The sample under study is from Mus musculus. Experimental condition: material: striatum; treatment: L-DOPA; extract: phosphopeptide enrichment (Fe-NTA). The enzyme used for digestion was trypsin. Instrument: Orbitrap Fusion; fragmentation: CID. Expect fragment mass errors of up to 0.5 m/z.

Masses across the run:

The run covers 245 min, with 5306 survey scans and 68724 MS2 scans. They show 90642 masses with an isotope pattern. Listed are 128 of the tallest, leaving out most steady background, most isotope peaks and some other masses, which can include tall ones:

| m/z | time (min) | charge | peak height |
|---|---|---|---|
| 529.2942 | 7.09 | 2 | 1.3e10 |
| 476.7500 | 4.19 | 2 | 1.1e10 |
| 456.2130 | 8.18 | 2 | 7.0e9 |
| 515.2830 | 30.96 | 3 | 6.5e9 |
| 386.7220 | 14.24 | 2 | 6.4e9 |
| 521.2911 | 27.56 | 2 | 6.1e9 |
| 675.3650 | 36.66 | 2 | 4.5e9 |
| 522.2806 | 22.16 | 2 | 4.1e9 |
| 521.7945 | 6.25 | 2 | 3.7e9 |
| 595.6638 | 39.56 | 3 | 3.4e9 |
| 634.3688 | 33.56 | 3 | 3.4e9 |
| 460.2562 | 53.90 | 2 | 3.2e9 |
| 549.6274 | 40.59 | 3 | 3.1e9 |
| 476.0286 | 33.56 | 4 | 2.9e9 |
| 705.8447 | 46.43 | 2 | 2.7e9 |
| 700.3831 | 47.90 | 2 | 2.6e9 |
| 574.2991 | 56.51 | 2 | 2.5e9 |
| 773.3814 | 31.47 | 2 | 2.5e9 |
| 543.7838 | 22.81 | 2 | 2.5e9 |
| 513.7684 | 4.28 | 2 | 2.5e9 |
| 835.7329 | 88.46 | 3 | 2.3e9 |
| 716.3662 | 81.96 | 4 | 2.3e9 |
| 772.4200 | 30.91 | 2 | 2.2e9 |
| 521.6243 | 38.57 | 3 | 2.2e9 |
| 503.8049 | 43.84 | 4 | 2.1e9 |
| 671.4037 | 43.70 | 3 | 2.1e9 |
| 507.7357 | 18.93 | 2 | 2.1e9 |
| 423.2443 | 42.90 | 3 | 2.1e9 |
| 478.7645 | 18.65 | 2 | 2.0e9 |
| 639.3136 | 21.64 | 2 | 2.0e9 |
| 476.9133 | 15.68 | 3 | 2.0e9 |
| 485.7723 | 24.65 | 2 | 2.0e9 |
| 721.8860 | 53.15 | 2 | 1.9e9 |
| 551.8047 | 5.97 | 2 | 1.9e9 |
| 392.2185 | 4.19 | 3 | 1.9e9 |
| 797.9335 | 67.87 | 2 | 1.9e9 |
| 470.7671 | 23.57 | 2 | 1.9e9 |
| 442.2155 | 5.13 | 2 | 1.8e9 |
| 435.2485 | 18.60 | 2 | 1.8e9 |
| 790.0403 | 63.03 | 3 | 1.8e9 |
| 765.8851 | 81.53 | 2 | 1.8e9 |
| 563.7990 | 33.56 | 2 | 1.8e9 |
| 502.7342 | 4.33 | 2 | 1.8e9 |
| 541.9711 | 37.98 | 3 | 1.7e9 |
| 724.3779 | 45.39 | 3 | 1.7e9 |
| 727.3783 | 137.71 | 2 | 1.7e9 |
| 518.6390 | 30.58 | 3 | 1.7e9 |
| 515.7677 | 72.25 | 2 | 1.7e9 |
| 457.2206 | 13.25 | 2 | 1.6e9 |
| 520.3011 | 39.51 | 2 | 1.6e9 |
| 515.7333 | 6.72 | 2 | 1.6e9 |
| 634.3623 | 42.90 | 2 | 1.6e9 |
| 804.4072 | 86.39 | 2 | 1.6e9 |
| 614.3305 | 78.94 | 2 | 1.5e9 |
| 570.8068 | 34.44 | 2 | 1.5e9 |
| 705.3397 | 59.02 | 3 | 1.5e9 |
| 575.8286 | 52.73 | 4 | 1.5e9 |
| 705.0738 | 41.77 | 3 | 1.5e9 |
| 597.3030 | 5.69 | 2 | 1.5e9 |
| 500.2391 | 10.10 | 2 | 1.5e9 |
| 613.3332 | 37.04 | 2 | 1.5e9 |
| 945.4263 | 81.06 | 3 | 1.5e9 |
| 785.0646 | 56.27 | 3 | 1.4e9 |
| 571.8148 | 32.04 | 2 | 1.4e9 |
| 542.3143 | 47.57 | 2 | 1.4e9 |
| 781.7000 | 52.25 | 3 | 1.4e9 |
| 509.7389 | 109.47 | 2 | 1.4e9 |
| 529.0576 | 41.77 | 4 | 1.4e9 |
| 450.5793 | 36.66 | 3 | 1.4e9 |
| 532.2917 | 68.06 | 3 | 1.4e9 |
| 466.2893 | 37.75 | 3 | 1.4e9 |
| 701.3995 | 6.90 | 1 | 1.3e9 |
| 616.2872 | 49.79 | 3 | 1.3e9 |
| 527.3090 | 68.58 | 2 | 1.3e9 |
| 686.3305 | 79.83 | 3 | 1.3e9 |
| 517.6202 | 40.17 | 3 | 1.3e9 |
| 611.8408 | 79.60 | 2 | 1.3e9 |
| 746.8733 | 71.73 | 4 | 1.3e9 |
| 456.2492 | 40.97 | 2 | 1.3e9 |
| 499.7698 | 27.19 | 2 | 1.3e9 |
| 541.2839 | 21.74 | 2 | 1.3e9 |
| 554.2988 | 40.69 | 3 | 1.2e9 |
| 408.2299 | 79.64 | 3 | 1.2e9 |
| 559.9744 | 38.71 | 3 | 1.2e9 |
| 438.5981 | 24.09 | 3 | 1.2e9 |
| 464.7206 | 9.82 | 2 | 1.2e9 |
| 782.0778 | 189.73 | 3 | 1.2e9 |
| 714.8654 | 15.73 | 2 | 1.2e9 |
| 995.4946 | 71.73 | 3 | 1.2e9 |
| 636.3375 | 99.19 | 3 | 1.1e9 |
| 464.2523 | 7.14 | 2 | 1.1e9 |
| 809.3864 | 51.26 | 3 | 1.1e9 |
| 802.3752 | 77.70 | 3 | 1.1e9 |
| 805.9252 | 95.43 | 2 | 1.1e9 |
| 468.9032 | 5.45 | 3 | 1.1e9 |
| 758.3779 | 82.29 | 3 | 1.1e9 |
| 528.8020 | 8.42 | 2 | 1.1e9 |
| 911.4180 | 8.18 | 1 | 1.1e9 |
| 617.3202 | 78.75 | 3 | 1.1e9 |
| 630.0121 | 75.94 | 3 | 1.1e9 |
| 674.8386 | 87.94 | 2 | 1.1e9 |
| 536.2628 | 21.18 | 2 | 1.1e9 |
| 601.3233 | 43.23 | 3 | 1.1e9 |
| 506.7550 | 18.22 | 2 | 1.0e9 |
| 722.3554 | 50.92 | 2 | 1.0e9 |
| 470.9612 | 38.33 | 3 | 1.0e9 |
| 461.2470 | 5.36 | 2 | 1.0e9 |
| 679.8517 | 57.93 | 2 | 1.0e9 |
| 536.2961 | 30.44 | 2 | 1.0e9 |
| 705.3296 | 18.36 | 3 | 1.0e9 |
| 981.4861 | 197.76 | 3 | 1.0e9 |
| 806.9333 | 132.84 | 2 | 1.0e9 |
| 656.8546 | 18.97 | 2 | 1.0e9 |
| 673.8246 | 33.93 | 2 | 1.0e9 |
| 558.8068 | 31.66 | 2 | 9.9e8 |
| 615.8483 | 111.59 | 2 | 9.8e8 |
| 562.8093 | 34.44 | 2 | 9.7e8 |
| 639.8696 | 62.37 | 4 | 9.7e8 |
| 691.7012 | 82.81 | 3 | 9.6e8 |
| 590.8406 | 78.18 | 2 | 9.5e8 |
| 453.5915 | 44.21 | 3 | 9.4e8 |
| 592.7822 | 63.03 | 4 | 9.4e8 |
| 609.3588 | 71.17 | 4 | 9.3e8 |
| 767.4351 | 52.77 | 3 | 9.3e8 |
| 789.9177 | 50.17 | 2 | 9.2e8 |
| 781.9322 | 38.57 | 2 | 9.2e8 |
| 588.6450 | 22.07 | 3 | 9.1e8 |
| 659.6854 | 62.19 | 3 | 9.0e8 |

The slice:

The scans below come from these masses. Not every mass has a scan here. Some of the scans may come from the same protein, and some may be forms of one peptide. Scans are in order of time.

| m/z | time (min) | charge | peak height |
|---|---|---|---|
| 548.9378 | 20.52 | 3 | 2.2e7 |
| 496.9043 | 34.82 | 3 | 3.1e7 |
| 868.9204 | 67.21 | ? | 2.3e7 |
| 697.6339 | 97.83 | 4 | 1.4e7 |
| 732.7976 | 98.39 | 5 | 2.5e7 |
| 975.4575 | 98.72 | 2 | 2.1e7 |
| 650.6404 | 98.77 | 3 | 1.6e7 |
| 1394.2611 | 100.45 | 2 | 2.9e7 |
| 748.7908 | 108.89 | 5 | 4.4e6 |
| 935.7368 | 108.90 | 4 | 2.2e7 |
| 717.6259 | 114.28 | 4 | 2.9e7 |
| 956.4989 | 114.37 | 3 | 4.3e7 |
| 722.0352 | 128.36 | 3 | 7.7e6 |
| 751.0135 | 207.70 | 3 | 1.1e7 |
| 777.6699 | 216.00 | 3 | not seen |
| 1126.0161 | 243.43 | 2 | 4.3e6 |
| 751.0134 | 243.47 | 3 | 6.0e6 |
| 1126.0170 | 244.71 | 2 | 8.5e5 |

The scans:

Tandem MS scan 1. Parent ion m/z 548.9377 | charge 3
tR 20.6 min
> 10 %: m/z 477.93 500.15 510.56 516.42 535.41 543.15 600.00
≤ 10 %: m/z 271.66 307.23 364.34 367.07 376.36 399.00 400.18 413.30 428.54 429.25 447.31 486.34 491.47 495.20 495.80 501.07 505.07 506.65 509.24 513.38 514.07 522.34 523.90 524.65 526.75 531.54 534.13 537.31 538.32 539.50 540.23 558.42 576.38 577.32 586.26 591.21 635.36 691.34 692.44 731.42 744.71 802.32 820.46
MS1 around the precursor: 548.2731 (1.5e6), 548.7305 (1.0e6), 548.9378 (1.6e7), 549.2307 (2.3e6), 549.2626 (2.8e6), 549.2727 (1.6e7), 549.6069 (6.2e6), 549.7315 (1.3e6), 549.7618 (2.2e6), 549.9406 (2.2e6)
Ion assignments: b3-98(2+) (271.66), b4-98(2+) (307.23), b5-98(2+) (364.34), y1 (376.36), b5(2+) (413.30), y2 (447.31), b6(2+) (477.93), b7-98(2+) (486.34), precursor-98(3+) (516.42), b7(2+) (535.41), precursor-18(3+) (543.15), y3 (576.38), y3 isotope (577.32), b8(2+) (600.00), b9(2+) (635.36), y4 (691.34), y4 isotope (692.44)
Peptide: [TMT6plex]-RS[Phospho]SANEDEAK[TMT6plex] (favoured); else [TMT6plex]-RSS[Phospho]ANEDEAK[TMT6plex] (outside chance)
Too few site-determining ions to place the modification firmly.
Source protein: Synapsin-2 (Syn2, Q64332)

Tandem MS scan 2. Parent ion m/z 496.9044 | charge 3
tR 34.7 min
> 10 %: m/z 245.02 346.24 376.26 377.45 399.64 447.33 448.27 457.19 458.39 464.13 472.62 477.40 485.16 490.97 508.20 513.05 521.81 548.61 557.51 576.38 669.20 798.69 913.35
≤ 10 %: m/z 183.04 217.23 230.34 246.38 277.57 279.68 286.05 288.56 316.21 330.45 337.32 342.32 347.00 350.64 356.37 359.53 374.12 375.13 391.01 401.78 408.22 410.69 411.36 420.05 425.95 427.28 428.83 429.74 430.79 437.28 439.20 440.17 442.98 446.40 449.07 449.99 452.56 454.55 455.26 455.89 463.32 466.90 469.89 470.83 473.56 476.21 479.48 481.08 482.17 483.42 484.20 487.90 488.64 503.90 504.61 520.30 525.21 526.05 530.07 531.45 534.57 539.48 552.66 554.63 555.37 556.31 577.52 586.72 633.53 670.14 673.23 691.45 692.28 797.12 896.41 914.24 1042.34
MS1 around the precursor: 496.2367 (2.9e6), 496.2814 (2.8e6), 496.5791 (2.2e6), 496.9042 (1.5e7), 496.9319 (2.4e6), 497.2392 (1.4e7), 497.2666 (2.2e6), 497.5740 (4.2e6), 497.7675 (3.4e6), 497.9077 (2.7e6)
Ion assignments: y4-18(2+) (337.32), y4(2+) (346.24), b5-98(2+) (350.64), y1 (376.26), y1 isotope (377.45), b5(2+) (399.64), b6-98(2+) (408.22), y5(2+) (410.69), y2 (447.33), b6(2+) or b3-98 (457.19), precursor-98(3+) (464.13), b7-98(2+) (472.62), precursor-18(3+) (490.97), b8-98(2+) (508.20), b7-18(2+) (513.05), b7(2+) (521.81), b3 (555.37), b3 isotope (556.31), b8(2+) (557.51), y3 (576.38), y3 isotope (577.52), b4 (669.20), b4 isotope (670.14), y4 (691.45), y4 isotope (692.28), b6 (913.35), b6 isotope (914.24), b7 (1042.34)
Peptide: [TMT6plex]-SS[Phospho]ANEDEAK[TMT6plex] (favoured); else [TMT6plex]-S[Phospho]SANEDEAK[TMT6plex] (outside chance)
Too few site-determining ions to place the modification firmly.
Source protein: Synapsin-2 (Syn2, Q64332)

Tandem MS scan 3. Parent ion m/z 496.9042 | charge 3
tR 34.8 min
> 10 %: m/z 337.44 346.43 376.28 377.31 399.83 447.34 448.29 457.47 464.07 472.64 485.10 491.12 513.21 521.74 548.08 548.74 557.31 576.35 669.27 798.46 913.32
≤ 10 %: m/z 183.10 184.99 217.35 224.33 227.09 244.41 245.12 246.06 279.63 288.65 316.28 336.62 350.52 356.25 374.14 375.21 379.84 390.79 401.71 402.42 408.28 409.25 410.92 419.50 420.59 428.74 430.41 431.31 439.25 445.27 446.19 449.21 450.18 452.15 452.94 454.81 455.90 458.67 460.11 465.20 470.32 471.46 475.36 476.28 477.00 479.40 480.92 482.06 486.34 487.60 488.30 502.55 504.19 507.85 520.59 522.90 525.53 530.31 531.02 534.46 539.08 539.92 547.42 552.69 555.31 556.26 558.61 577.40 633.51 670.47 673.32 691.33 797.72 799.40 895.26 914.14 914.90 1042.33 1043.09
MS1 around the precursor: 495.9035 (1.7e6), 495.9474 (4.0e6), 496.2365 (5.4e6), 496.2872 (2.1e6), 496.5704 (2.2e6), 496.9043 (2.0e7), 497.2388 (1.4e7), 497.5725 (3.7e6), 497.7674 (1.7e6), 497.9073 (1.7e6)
Ion assignments: y3(2+) (288.65), y4-18(2+) (337.44), y4(2+) (346.43), y1 (376.28), y1 isotope (377.31), b5(2+) (399.83), b6-98(2+) (408.28), y5(2+) (410.92), y2 (447.34), b6(2+) (457.47), precursor-98(3+) (464.07), b7-98(2+) (472.64), precursor-18(3+) (491.12), b7(2+) (521.74), b3 (555.31), b8(2+) (557.31), y3 (576.35), y3 isotope (577.40), b4 (669.27), b4 isotope (670.47), y4 (691.33), b5 (798.46), b5 isotope (799.40), b6 (913.32), b6 isotope (914.14)
Peptide: [TMT6plex]-SS[Phospho]ANEDEAK[TMT6plex] (uncertain); else [TMT6plex]-S[Phospho]SANEDEAK[TMT6plex] (uncertain)
Too few site-determining ions to place the modification firmly.
Source protein: Synapsin-2 (Syn2, Q64332)

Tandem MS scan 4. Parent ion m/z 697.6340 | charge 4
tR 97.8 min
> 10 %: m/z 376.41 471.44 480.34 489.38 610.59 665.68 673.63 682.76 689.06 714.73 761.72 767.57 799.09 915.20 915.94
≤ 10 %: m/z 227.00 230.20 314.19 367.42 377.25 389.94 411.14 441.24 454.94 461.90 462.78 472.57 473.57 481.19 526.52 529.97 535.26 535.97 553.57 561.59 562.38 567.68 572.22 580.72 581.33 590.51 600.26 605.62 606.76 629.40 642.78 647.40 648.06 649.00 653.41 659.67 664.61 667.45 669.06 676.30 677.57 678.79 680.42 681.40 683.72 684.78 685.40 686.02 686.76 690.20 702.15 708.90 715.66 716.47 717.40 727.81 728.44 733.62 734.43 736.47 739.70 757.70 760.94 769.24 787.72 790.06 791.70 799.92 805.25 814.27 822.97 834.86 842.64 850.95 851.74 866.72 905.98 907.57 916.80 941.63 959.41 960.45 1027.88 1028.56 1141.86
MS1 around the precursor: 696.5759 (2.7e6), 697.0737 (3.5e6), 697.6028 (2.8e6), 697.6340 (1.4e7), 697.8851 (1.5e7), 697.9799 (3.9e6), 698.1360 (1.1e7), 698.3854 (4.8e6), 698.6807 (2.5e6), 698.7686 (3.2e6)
Ion assignments: y1 (376.41), y1 isotope (377.25), b1 (411.14), y2-18 (471.44), y2-18 isotope (472.57), a2 or y7(2+) (480.34), y2 (489.38), y3 (590.51), b9(2+) or y4-18 (629.40), y4 (647.40), precursor-98(4+) (673.63), b5-98 (681.40), y5 (734.43), y19(3+) (760.94), b13(2+) (850.95), b14(2+) (915.20)
Peptide: [TMT6plex]-T[Phospho]PALSPQRPLTTQQPQSGTLK[TMT6plex] (favoured); else [TMT6plex]-TPALS[Phospho]PQRPLTTQQPQSGTLK[TMT6plex] (outside chance)
Too few site-determining ions to place the modification firmly.
Source protein: Synapsin-2 (Syn2, Q64332)

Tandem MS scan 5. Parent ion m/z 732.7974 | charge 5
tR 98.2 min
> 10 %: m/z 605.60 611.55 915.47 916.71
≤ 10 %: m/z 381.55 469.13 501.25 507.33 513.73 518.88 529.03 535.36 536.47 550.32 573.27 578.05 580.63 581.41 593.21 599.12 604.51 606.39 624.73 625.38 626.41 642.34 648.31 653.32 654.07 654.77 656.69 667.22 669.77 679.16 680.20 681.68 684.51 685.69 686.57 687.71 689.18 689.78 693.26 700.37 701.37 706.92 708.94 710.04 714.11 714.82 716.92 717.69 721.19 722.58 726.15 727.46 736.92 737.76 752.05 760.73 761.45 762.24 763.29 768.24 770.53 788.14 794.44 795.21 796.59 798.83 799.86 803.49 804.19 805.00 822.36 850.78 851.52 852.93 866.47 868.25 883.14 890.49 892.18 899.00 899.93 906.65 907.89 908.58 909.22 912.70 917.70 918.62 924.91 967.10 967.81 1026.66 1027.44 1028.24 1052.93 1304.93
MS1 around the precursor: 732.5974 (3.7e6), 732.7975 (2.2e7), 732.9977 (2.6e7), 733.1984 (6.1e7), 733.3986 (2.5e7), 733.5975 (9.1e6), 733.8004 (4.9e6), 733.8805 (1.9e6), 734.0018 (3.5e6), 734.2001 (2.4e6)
Ion assignments: y13-18(3+) (605.60), y13(3+) (611.55), y10(2+) (760.73), y11(2+) (804.19), y13-18(2+) or y13-17(2+) (907.89), b14(2+) (915.47)
Peptide: [TMT6plex]-TPALS[Phospho]PQRPLTTQQPQSGTLK[TMT6plex]EPDSSK[TMT6plex] (uncertain); else [TMT6plex]-T[Phospho]PALSPQRPLTTQQPQSGTLK[TMT6plex]EPDSSK[TMT6plex] (uncertain)
Too few site-determining ions to place the modification firmly.
Source protein: Synapsin-2 (Syn2, Q64332)

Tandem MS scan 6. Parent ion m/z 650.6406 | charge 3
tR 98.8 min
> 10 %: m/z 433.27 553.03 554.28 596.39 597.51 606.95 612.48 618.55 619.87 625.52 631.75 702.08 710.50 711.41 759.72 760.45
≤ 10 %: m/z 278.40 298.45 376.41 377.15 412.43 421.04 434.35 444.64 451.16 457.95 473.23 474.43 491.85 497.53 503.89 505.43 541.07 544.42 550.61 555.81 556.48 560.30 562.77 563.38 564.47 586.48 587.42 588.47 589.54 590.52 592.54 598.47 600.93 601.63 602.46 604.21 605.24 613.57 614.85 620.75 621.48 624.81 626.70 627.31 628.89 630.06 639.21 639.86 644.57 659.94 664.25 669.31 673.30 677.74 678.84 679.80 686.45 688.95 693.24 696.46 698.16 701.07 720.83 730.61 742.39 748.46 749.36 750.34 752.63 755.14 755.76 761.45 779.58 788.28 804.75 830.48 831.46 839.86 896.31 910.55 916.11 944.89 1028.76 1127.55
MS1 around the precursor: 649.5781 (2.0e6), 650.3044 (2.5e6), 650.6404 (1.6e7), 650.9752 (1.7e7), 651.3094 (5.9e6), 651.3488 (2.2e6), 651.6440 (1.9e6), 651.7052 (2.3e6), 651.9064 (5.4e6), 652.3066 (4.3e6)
Ion assignments: y1 (376.41), y2 (433.27), y2 isotope (434.35), y8(2+) (553.03), b8(2+) (564.47), y3 (596.39), y10(2+) (679.80), y4 or b11-98(2+) (710.50), y11(2+) or b11(2+) (759.72), y6 (910.55), b8 (1127.55)
Peptide: [TMT6plex]-DSC[Carbamidomethyl]SS[Phospho]PPSLNYGK[TMT6plex] (probable)
Source protein: Protein Shroom2 (Shroom2, A2ALU4)

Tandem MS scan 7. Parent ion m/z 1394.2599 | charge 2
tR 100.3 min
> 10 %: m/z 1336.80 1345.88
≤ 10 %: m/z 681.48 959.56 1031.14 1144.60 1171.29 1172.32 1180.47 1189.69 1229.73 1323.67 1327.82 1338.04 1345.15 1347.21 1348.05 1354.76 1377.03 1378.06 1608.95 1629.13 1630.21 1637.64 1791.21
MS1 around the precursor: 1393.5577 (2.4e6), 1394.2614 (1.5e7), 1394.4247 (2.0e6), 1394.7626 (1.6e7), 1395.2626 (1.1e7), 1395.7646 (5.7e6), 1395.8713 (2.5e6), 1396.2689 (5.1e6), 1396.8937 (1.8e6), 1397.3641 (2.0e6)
Ion assignments: b5-98 (681.48), y7 (959.56), a9 (1229.73)
Peptide: [TMT6plex]-TPALS[Phospho]PQRPLTTQQPQSGTLK[TMT6plex] (outside chance); else [TMT6plex]-T[Phospho]PALSPQRPLTTQQPQSGTLK[TMT6plex] (outside chance); else [TMT6plex]-TPALSPQRPLTT[Phospho]QQPQSGTLK[TMT6plex] (outside chance); else [TMT6plex]-TPALSPQRPLT[Phospho]TQQPQSGTLK[TMT6plex] (outside chance)
Too few site-determining ions to place the modification firmly.
Source protein: Synapsin-2 (Syn2, Q64332), if the peptide is right

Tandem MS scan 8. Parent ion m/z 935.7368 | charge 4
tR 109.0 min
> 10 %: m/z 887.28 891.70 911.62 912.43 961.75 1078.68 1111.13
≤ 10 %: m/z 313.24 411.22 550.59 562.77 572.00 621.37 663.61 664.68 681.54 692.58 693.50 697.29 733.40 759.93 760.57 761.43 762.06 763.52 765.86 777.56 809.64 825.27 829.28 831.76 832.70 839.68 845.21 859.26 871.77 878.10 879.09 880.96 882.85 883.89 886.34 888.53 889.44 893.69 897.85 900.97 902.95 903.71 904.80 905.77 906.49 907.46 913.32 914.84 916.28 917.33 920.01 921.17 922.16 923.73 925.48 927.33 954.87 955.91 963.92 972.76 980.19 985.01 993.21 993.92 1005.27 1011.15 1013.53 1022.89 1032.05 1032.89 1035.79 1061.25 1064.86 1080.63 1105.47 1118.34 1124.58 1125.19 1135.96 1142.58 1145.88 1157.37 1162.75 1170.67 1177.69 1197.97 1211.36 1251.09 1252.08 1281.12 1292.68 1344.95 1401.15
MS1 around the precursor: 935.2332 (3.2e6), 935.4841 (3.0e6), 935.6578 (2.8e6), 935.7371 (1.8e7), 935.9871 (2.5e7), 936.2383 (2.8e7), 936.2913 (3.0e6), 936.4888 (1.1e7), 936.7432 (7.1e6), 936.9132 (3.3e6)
Ion assignments: b1 (411.22), y3 (550.59), b8-98(2+) (572.00), y8(2+) (681.54), b4 (692.58), b5-98 (761.43), y6 (891.70), precursor-98(4+) (911.62), y13(2+) (916.28), b15-98(2+) (954.87), y25(3+) (1078.68), b17(2+) (1111.13), b8-98 (1142.58), y19(2+) (1251.09)
Peptide: [TMT6plex]-T[Phospho]PALS[Phospho]PQRPLTTQQPQSGTLK[TMT6plex]EPDSSK[TMT6plex] (probable)
Source protein: Synapsin-2 (Syn2, Q64332)

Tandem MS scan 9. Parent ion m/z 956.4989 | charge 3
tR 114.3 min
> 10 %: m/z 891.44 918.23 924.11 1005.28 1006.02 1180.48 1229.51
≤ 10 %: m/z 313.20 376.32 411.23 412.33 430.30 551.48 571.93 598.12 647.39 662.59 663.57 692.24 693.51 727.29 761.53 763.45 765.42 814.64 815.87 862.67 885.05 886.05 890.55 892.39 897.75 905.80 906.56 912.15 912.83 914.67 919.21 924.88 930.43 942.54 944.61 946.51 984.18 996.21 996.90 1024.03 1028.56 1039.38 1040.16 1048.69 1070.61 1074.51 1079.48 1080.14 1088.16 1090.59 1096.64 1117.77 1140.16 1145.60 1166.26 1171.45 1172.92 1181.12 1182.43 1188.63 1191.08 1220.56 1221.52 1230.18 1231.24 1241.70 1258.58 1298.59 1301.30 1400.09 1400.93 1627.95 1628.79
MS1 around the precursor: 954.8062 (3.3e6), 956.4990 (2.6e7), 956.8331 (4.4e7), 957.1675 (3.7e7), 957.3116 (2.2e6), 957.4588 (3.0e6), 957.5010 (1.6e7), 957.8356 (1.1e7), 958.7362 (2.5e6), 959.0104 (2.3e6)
Compared with scan 8, this peptide measures about 872.44 Da lighter. Recurring here: scan 8's b1 and b4. Shifted by that mass, divided by the ion's charge: scan 8's y19(2+) to 814.64 (y13(2+) here).
Ion assignments: b1 (411.23), b1 isotope (412.33), b8-98(2+) (571.93), b4 (692.24), b5-98 (761.53), y13(2+) (814.64), precursor-98(3+) (924.11), y7-17 (942.54), y16-18(2+) (996.21), y16(2+) (1005.28), y19(2+) or y20-98(2+) (1180.48), y20(2+) (1229.51)
Peptide: [TMT6plex]-T[Phospho]PALS[Phospho]PQRPLTTQQPQSGTLK[TMT6plex] (secure)
Source protein: Synapsin-2 (Syn2, Q64332)

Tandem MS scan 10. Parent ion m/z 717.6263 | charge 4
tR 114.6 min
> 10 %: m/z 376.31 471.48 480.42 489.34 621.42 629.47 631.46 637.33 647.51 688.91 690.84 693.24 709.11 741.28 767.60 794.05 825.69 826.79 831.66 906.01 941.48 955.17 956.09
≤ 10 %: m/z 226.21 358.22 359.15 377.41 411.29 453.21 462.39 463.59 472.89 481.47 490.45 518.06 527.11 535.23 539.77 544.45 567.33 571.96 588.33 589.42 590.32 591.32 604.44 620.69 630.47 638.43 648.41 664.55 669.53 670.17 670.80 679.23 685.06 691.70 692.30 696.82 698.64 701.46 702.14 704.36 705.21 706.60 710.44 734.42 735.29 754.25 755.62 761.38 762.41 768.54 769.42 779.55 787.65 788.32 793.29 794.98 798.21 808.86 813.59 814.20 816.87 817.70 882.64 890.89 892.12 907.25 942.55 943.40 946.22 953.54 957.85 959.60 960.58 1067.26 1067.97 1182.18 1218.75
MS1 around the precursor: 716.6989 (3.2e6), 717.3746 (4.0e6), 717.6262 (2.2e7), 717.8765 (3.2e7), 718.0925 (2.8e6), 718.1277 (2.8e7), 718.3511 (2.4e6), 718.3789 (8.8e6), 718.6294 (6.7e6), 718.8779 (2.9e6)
Ion assignments: y1 (376.31), y1 isotope (377.41), b1 (411.29), y2-18 (471.48), y7(2+) or a2 (480.42), y2 (489.34), y2 isotope (490.45), b8-98(2+) (571.96), y3 (590.32), y3 isotope (591.32), y4-18 (629.47), y4 (647.51), b9(2+) (669.53), b4 (692.30), precursor-98(4+) (693.24), y11(2+) (709.11), y5 (734.42), b5-98 (761.38), b5-98 isotope (762.41), b11-18(2+) (767.60), b13(2+) (890.89), b14-98(2+) (906.01), y7-18 (941.48), b14(2+) (955.17), y7 (959.60)
Peptide: [TMT6plex]-T[Phospho]PALS[Phospho]PQRPLTTQQPQSGTLK[TMT6plex] (probable)
Source protein: Synapsin-2 (Syn2, Q64332)

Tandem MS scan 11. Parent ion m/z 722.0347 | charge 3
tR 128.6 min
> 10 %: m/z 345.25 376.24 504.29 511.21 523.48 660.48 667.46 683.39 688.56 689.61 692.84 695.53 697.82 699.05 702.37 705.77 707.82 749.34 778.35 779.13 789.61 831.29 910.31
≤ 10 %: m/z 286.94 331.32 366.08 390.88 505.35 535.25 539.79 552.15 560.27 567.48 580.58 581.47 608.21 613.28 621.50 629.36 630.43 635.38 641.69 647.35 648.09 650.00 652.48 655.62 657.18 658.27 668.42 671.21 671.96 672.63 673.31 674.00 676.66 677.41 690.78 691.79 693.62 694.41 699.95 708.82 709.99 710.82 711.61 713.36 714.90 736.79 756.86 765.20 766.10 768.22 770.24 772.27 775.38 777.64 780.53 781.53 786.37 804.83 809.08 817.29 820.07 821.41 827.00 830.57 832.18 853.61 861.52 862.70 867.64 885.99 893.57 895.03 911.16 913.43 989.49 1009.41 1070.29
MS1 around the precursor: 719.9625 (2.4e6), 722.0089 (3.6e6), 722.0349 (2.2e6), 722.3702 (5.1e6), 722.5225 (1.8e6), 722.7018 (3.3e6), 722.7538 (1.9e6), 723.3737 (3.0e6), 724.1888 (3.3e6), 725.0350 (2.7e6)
Ion assignments: b1 (345.25), y1 (376.24), b3-98 (511.21), y2 (523.48), y9(2+) (650.00), y3 (660.48), b10(2+) (688.56), precursor-98(3+) (689.61), y11(2+) (778.35), y4 (789.61)
Peptide: [TMT6plex]-DPS[Phospho]PC[Carbamidomethyl]PVITVEHFK[TMT6plex] (secure)
Source protein: AP2 associated kinase 1 (Aak1, A0A571BDM4)

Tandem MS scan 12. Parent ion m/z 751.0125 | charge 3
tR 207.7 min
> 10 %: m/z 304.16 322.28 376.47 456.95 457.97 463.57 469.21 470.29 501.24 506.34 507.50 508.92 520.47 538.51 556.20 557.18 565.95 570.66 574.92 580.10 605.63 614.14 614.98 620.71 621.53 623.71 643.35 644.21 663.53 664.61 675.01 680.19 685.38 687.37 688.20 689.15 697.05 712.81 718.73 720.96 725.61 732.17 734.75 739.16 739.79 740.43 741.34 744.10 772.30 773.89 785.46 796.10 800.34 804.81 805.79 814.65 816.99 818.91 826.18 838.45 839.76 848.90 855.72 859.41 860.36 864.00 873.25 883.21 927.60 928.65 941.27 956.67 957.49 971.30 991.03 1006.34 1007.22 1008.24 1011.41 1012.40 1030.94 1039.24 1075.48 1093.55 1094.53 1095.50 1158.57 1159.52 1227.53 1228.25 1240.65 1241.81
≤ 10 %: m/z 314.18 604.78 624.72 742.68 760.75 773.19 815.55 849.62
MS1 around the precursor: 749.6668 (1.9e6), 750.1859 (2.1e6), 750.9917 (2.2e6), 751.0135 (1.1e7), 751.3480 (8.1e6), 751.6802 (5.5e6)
Ion assignments: y2-18 (304.16), y2 (322.28), y3 (469.21), y4 (556.20), b8(2+) (580.10), y10(2+) (620.71), b9(2+) (623.71), y5 (643.35), y5 isotope (644.21), b10(2+) (697.05), precursor-98(3+) (718.73), b11(2+) (740.43), y6 (772.30), y6 isotope (773.19), b12-18(2+) (796.10), b12(2+) (804.81), y7 (859.41), y7 isotope (860.36), b15-18(2+) (956.67), y8 (1006.34), y8 isotope (1007.22), b7 (1011.41), b16(2+) (1039.24), y9 (1093.55), y9 isotope (1094.53), b8 (1158.57), y10 (1240.65)
Peptide: [TMT6plex]-SQS[Phospho]LTNAFSFSESSFFR (uncertain); else [TMT6plex]-S[Phospho]QSLTNAFSFSESSFFR (outside chance)
Too few site-determining ions to place the modification firmly.
Source protein: Synapsin-2 (Syn2, Q64332)

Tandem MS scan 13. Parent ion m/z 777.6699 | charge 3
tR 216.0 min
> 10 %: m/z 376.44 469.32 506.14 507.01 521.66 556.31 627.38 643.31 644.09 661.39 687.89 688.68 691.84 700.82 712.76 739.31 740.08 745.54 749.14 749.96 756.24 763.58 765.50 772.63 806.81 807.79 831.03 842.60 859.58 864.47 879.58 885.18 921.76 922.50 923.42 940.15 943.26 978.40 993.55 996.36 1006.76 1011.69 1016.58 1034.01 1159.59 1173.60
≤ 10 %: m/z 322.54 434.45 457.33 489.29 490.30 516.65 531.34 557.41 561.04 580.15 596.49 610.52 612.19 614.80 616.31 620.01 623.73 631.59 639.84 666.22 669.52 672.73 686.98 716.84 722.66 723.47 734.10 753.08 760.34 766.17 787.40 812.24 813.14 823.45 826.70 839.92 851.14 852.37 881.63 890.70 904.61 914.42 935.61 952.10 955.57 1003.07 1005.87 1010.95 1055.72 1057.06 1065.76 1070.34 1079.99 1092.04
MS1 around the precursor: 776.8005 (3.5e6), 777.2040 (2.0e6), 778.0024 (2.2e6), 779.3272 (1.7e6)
Ion assignments: y3 (469.32), y4 (556.31), y4 isotope (557.41), b8(2+) (580.15), b4-98 (627.38), y5 (643.31), y7 (859.58), b6-18 (922.50), b6-18 isotope (923.42), b7-18 (993.55), y9 (1173.60)
Peptide: [TMT6plex]-SQS[Phospho]LTNAFS[Phospho]FSESSFFR (uncertain); else [TMT6plex]-S[Phospho]QSLTNAFS[Phospho]FSESSFFR (outside chance); else [TMT6plex]-SQSLT[Phospho]NAFS[Phospho]FSESSFFR (outside chance)
Too few site-determining ions to place the modification firmly.
Source protein: Synapsin-2 (Syn2, Q64332)

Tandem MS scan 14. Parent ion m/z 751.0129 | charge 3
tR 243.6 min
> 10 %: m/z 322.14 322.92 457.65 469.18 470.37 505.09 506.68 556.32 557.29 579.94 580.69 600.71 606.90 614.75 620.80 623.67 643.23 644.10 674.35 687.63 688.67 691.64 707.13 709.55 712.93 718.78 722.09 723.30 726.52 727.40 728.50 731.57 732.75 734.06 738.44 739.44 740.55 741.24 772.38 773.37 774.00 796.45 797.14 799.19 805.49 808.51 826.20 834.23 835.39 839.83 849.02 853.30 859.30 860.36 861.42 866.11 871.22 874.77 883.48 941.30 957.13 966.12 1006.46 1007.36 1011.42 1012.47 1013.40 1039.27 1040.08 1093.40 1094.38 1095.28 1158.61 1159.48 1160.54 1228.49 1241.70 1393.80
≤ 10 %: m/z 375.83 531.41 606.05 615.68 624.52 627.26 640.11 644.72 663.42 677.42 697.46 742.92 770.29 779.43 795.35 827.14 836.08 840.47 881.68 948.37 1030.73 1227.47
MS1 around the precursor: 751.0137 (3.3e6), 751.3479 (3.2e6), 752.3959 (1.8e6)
Ion assignments: y2 (322.14), y3 (469.18), y4 (556.32), b8(2+) (579.94), y10(2+) (620.80), b4-98 (627.26), y5 (643.23), y5 isotope (644.10), precursor-98(3+) (718.78), y6 (772.38), y6 isotope (773.37), y7 (859.30), y8 (1006.46), b7 (1011.42), y9 (1093.40), b9-18 (1227.47)
Peptide: [TMT6plex]-SQS[Phospho]LTNAFSFSESSFFR (uncertain); else [TMT6plex]-S[Phospho]QSLTNAFSFSESSFFR (outside chance); else [TMT6plex]-SQSLT[Phospho]NAFSFSESSFFR (outside chance)
Too few site-determining ions to place the modification firmly.
Source protein: Synapsin-2 (Syn2, Q64332)

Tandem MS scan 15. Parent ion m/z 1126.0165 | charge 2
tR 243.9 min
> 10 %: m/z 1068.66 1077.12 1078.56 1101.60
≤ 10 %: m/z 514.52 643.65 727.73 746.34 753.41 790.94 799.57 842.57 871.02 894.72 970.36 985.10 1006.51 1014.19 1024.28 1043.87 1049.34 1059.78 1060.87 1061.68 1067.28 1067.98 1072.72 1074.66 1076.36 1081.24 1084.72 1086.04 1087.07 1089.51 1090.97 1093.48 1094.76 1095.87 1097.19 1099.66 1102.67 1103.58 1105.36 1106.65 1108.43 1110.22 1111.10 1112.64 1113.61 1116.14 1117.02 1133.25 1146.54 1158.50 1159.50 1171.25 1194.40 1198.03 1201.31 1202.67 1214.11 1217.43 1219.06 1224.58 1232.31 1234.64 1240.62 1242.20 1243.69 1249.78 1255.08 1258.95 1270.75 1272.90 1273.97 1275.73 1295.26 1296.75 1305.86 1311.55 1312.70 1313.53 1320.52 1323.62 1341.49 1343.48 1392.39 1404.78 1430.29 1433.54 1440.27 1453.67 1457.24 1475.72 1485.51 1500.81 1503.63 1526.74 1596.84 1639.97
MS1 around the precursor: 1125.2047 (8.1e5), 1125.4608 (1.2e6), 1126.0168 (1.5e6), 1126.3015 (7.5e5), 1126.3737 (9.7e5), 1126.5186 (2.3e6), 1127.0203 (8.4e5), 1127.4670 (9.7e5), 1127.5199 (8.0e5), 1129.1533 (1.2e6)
Ion assignments: y8 (1006.51), precursor-98(2+) (1077.12), y9 (1093.48), b8 (1158.50), y11 (1311.55), y11 isotope (1312.70)
Peptide: [TMT6plex]-S[Phospho]QSLTNAFSFSESSFFR (uncertain); else [TMT6plex]-SQS[Phospho]LTNAFSFSESSFFR (uncertain)
Too few site-determining ions to place the modification firmly.
Source protein: Synapsin-2 (Syn2, Q64332)

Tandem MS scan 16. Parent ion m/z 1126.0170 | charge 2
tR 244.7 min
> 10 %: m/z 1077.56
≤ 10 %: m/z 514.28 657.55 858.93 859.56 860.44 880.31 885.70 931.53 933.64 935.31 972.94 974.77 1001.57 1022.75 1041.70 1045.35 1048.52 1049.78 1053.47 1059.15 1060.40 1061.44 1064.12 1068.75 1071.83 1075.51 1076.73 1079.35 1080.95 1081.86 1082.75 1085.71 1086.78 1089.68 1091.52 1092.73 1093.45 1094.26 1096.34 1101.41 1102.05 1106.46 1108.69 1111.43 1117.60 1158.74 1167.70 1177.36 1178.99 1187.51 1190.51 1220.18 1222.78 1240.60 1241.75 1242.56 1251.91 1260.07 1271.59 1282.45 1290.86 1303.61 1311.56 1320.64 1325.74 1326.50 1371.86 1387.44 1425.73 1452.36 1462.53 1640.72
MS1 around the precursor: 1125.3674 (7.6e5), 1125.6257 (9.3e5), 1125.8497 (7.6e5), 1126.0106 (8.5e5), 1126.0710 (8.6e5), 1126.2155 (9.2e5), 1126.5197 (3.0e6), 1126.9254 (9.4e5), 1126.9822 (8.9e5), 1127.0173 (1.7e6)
Ion assignments: b3-98 (514.28), y9 (1093.45), y9 isotope (1094.26), b8 (1158.74), y11 (1311.56)
Peptide: [TMT6plex]-SQS[Phospho]LTNAFSFSESSFFR (outside chance); else [TMT6plex]-S[Phospho]QSLTNAFSFSESSFFR (outside chance); else [TMT6plex]-SQSLT[Phospho]NAFSFSESSFFR (outside chance)
Too few site-determining ions to place the modification firmly.
Source protein: Synapsin-2 (Syn2, Q64332), if the peptide is right

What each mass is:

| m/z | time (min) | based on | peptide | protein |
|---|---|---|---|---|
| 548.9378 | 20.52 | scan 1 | [TMT6plex]-RS[Phospho]SANEDEAK[TMT6plex] (site uncertain) | Syn2 |
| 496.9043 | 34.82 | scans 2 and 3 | [TMT6plex]-SS[Phospho]ANEDEAK[TMT6plex] (site uncertain) | Syn2 |
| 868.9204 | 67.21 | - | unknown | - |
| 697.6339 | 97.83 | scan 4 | [TMT6plex]-T[Phospho]PALSPQRPLTTQQPQSGTLK[TMT6plex] (site uncertain) | Syn2 |
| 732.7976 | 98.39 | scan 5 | [TMT6plex]-TPALS[Phospho]PQRPLTTQQPQSGTLK[TMT6plex]EPDSSK[TMT6plex] (site uncertain) | Syn2 |
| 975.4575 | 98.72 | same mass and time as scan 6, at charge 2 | [TMT6plex]-DSC[Carbamidomethyl]SS[Phospho]PPSLNYGK[TMT6plex] | Shroom2 |
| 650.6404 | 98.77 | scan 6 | [TMT6plex]-DSC[Carbamidomethyl]SS[Phospho]PPSLNYGK[TMT6plex] | Shroom2 |
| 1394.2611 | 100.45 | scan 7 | [TMT6plex]-TPALS[Phospho]PQRPLTTQQPQSGTLK[TMT6plex] (only a guess) | Syn2, if the peptide is right |
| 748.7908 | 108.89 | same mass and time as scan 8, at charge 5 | [TMT6plex]-T[Phospho]PALS[Phospho]PQRPLTTQQPQSGTLK[TMT6plex]EPDSSK[TMT6plex] | Syn2 |
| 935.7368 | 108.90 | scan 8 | [TMT6plex]-T[Phospho]PALS[Phospho]PQRPLTTQQPQSGTLK[TMT6plex]EPDSSK[TMT6plex] | Syn2 |
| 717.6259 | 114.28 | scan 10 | [TMT6plex]-T[Phospho]PALS[Phospho]PQRPLTTQQPQSGTLK[TMT6plex] | Syn2 |
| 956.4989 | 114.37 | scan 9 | [TMT6plex]-T[Phospho]PALS[Phospho]PQRPLTTQQPQSGTLK[TMT6plex] | Syn2 |
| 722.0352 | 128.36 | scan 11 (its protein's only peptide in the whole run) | [TMT6plex]-DPS[Phospho]PC[Carbamidomethyl]PVITVEHFK[TMT6plex] | Aak1 (rests on one peptide) |
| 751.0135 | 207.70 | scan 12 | [TMT6plex]-SQS[Phospho]LTNAFSFSESSFFR (site uncertain) | Syn2 |
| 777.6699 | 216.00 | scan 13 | [TMT6plex]-SQS[Phospho]LTNAFS[Phospho]FSESSFFR (site uncertain) | Syn2 |
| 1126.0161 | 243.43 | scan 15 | [TMT6plex]-S[Phospho]QSLTNAFSFSESSFFR (site uncertain) | Syn2 |
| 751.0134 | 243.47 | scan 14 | [TMT6plex]-SQS[Phospho]LTNAFSFSESSFFR (site uncertain) | Syn2 |
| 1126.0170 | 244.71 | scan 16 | [TMT6plex]-SQS[Phospho]LTNAFSFSESSFFR (only a guess) | Syn2, if the peptide is right |

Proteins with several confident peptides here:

- Scans 1, 2, 3, 4, 5, 8, 9, 10, 12, 13, 14 and 15: 5 peptides of Synapsin-2 (Syn2, Q64332). These scans cover residues 422-448 and 544-569 of its 586 residues. Scans 7 and 16 may belong here too.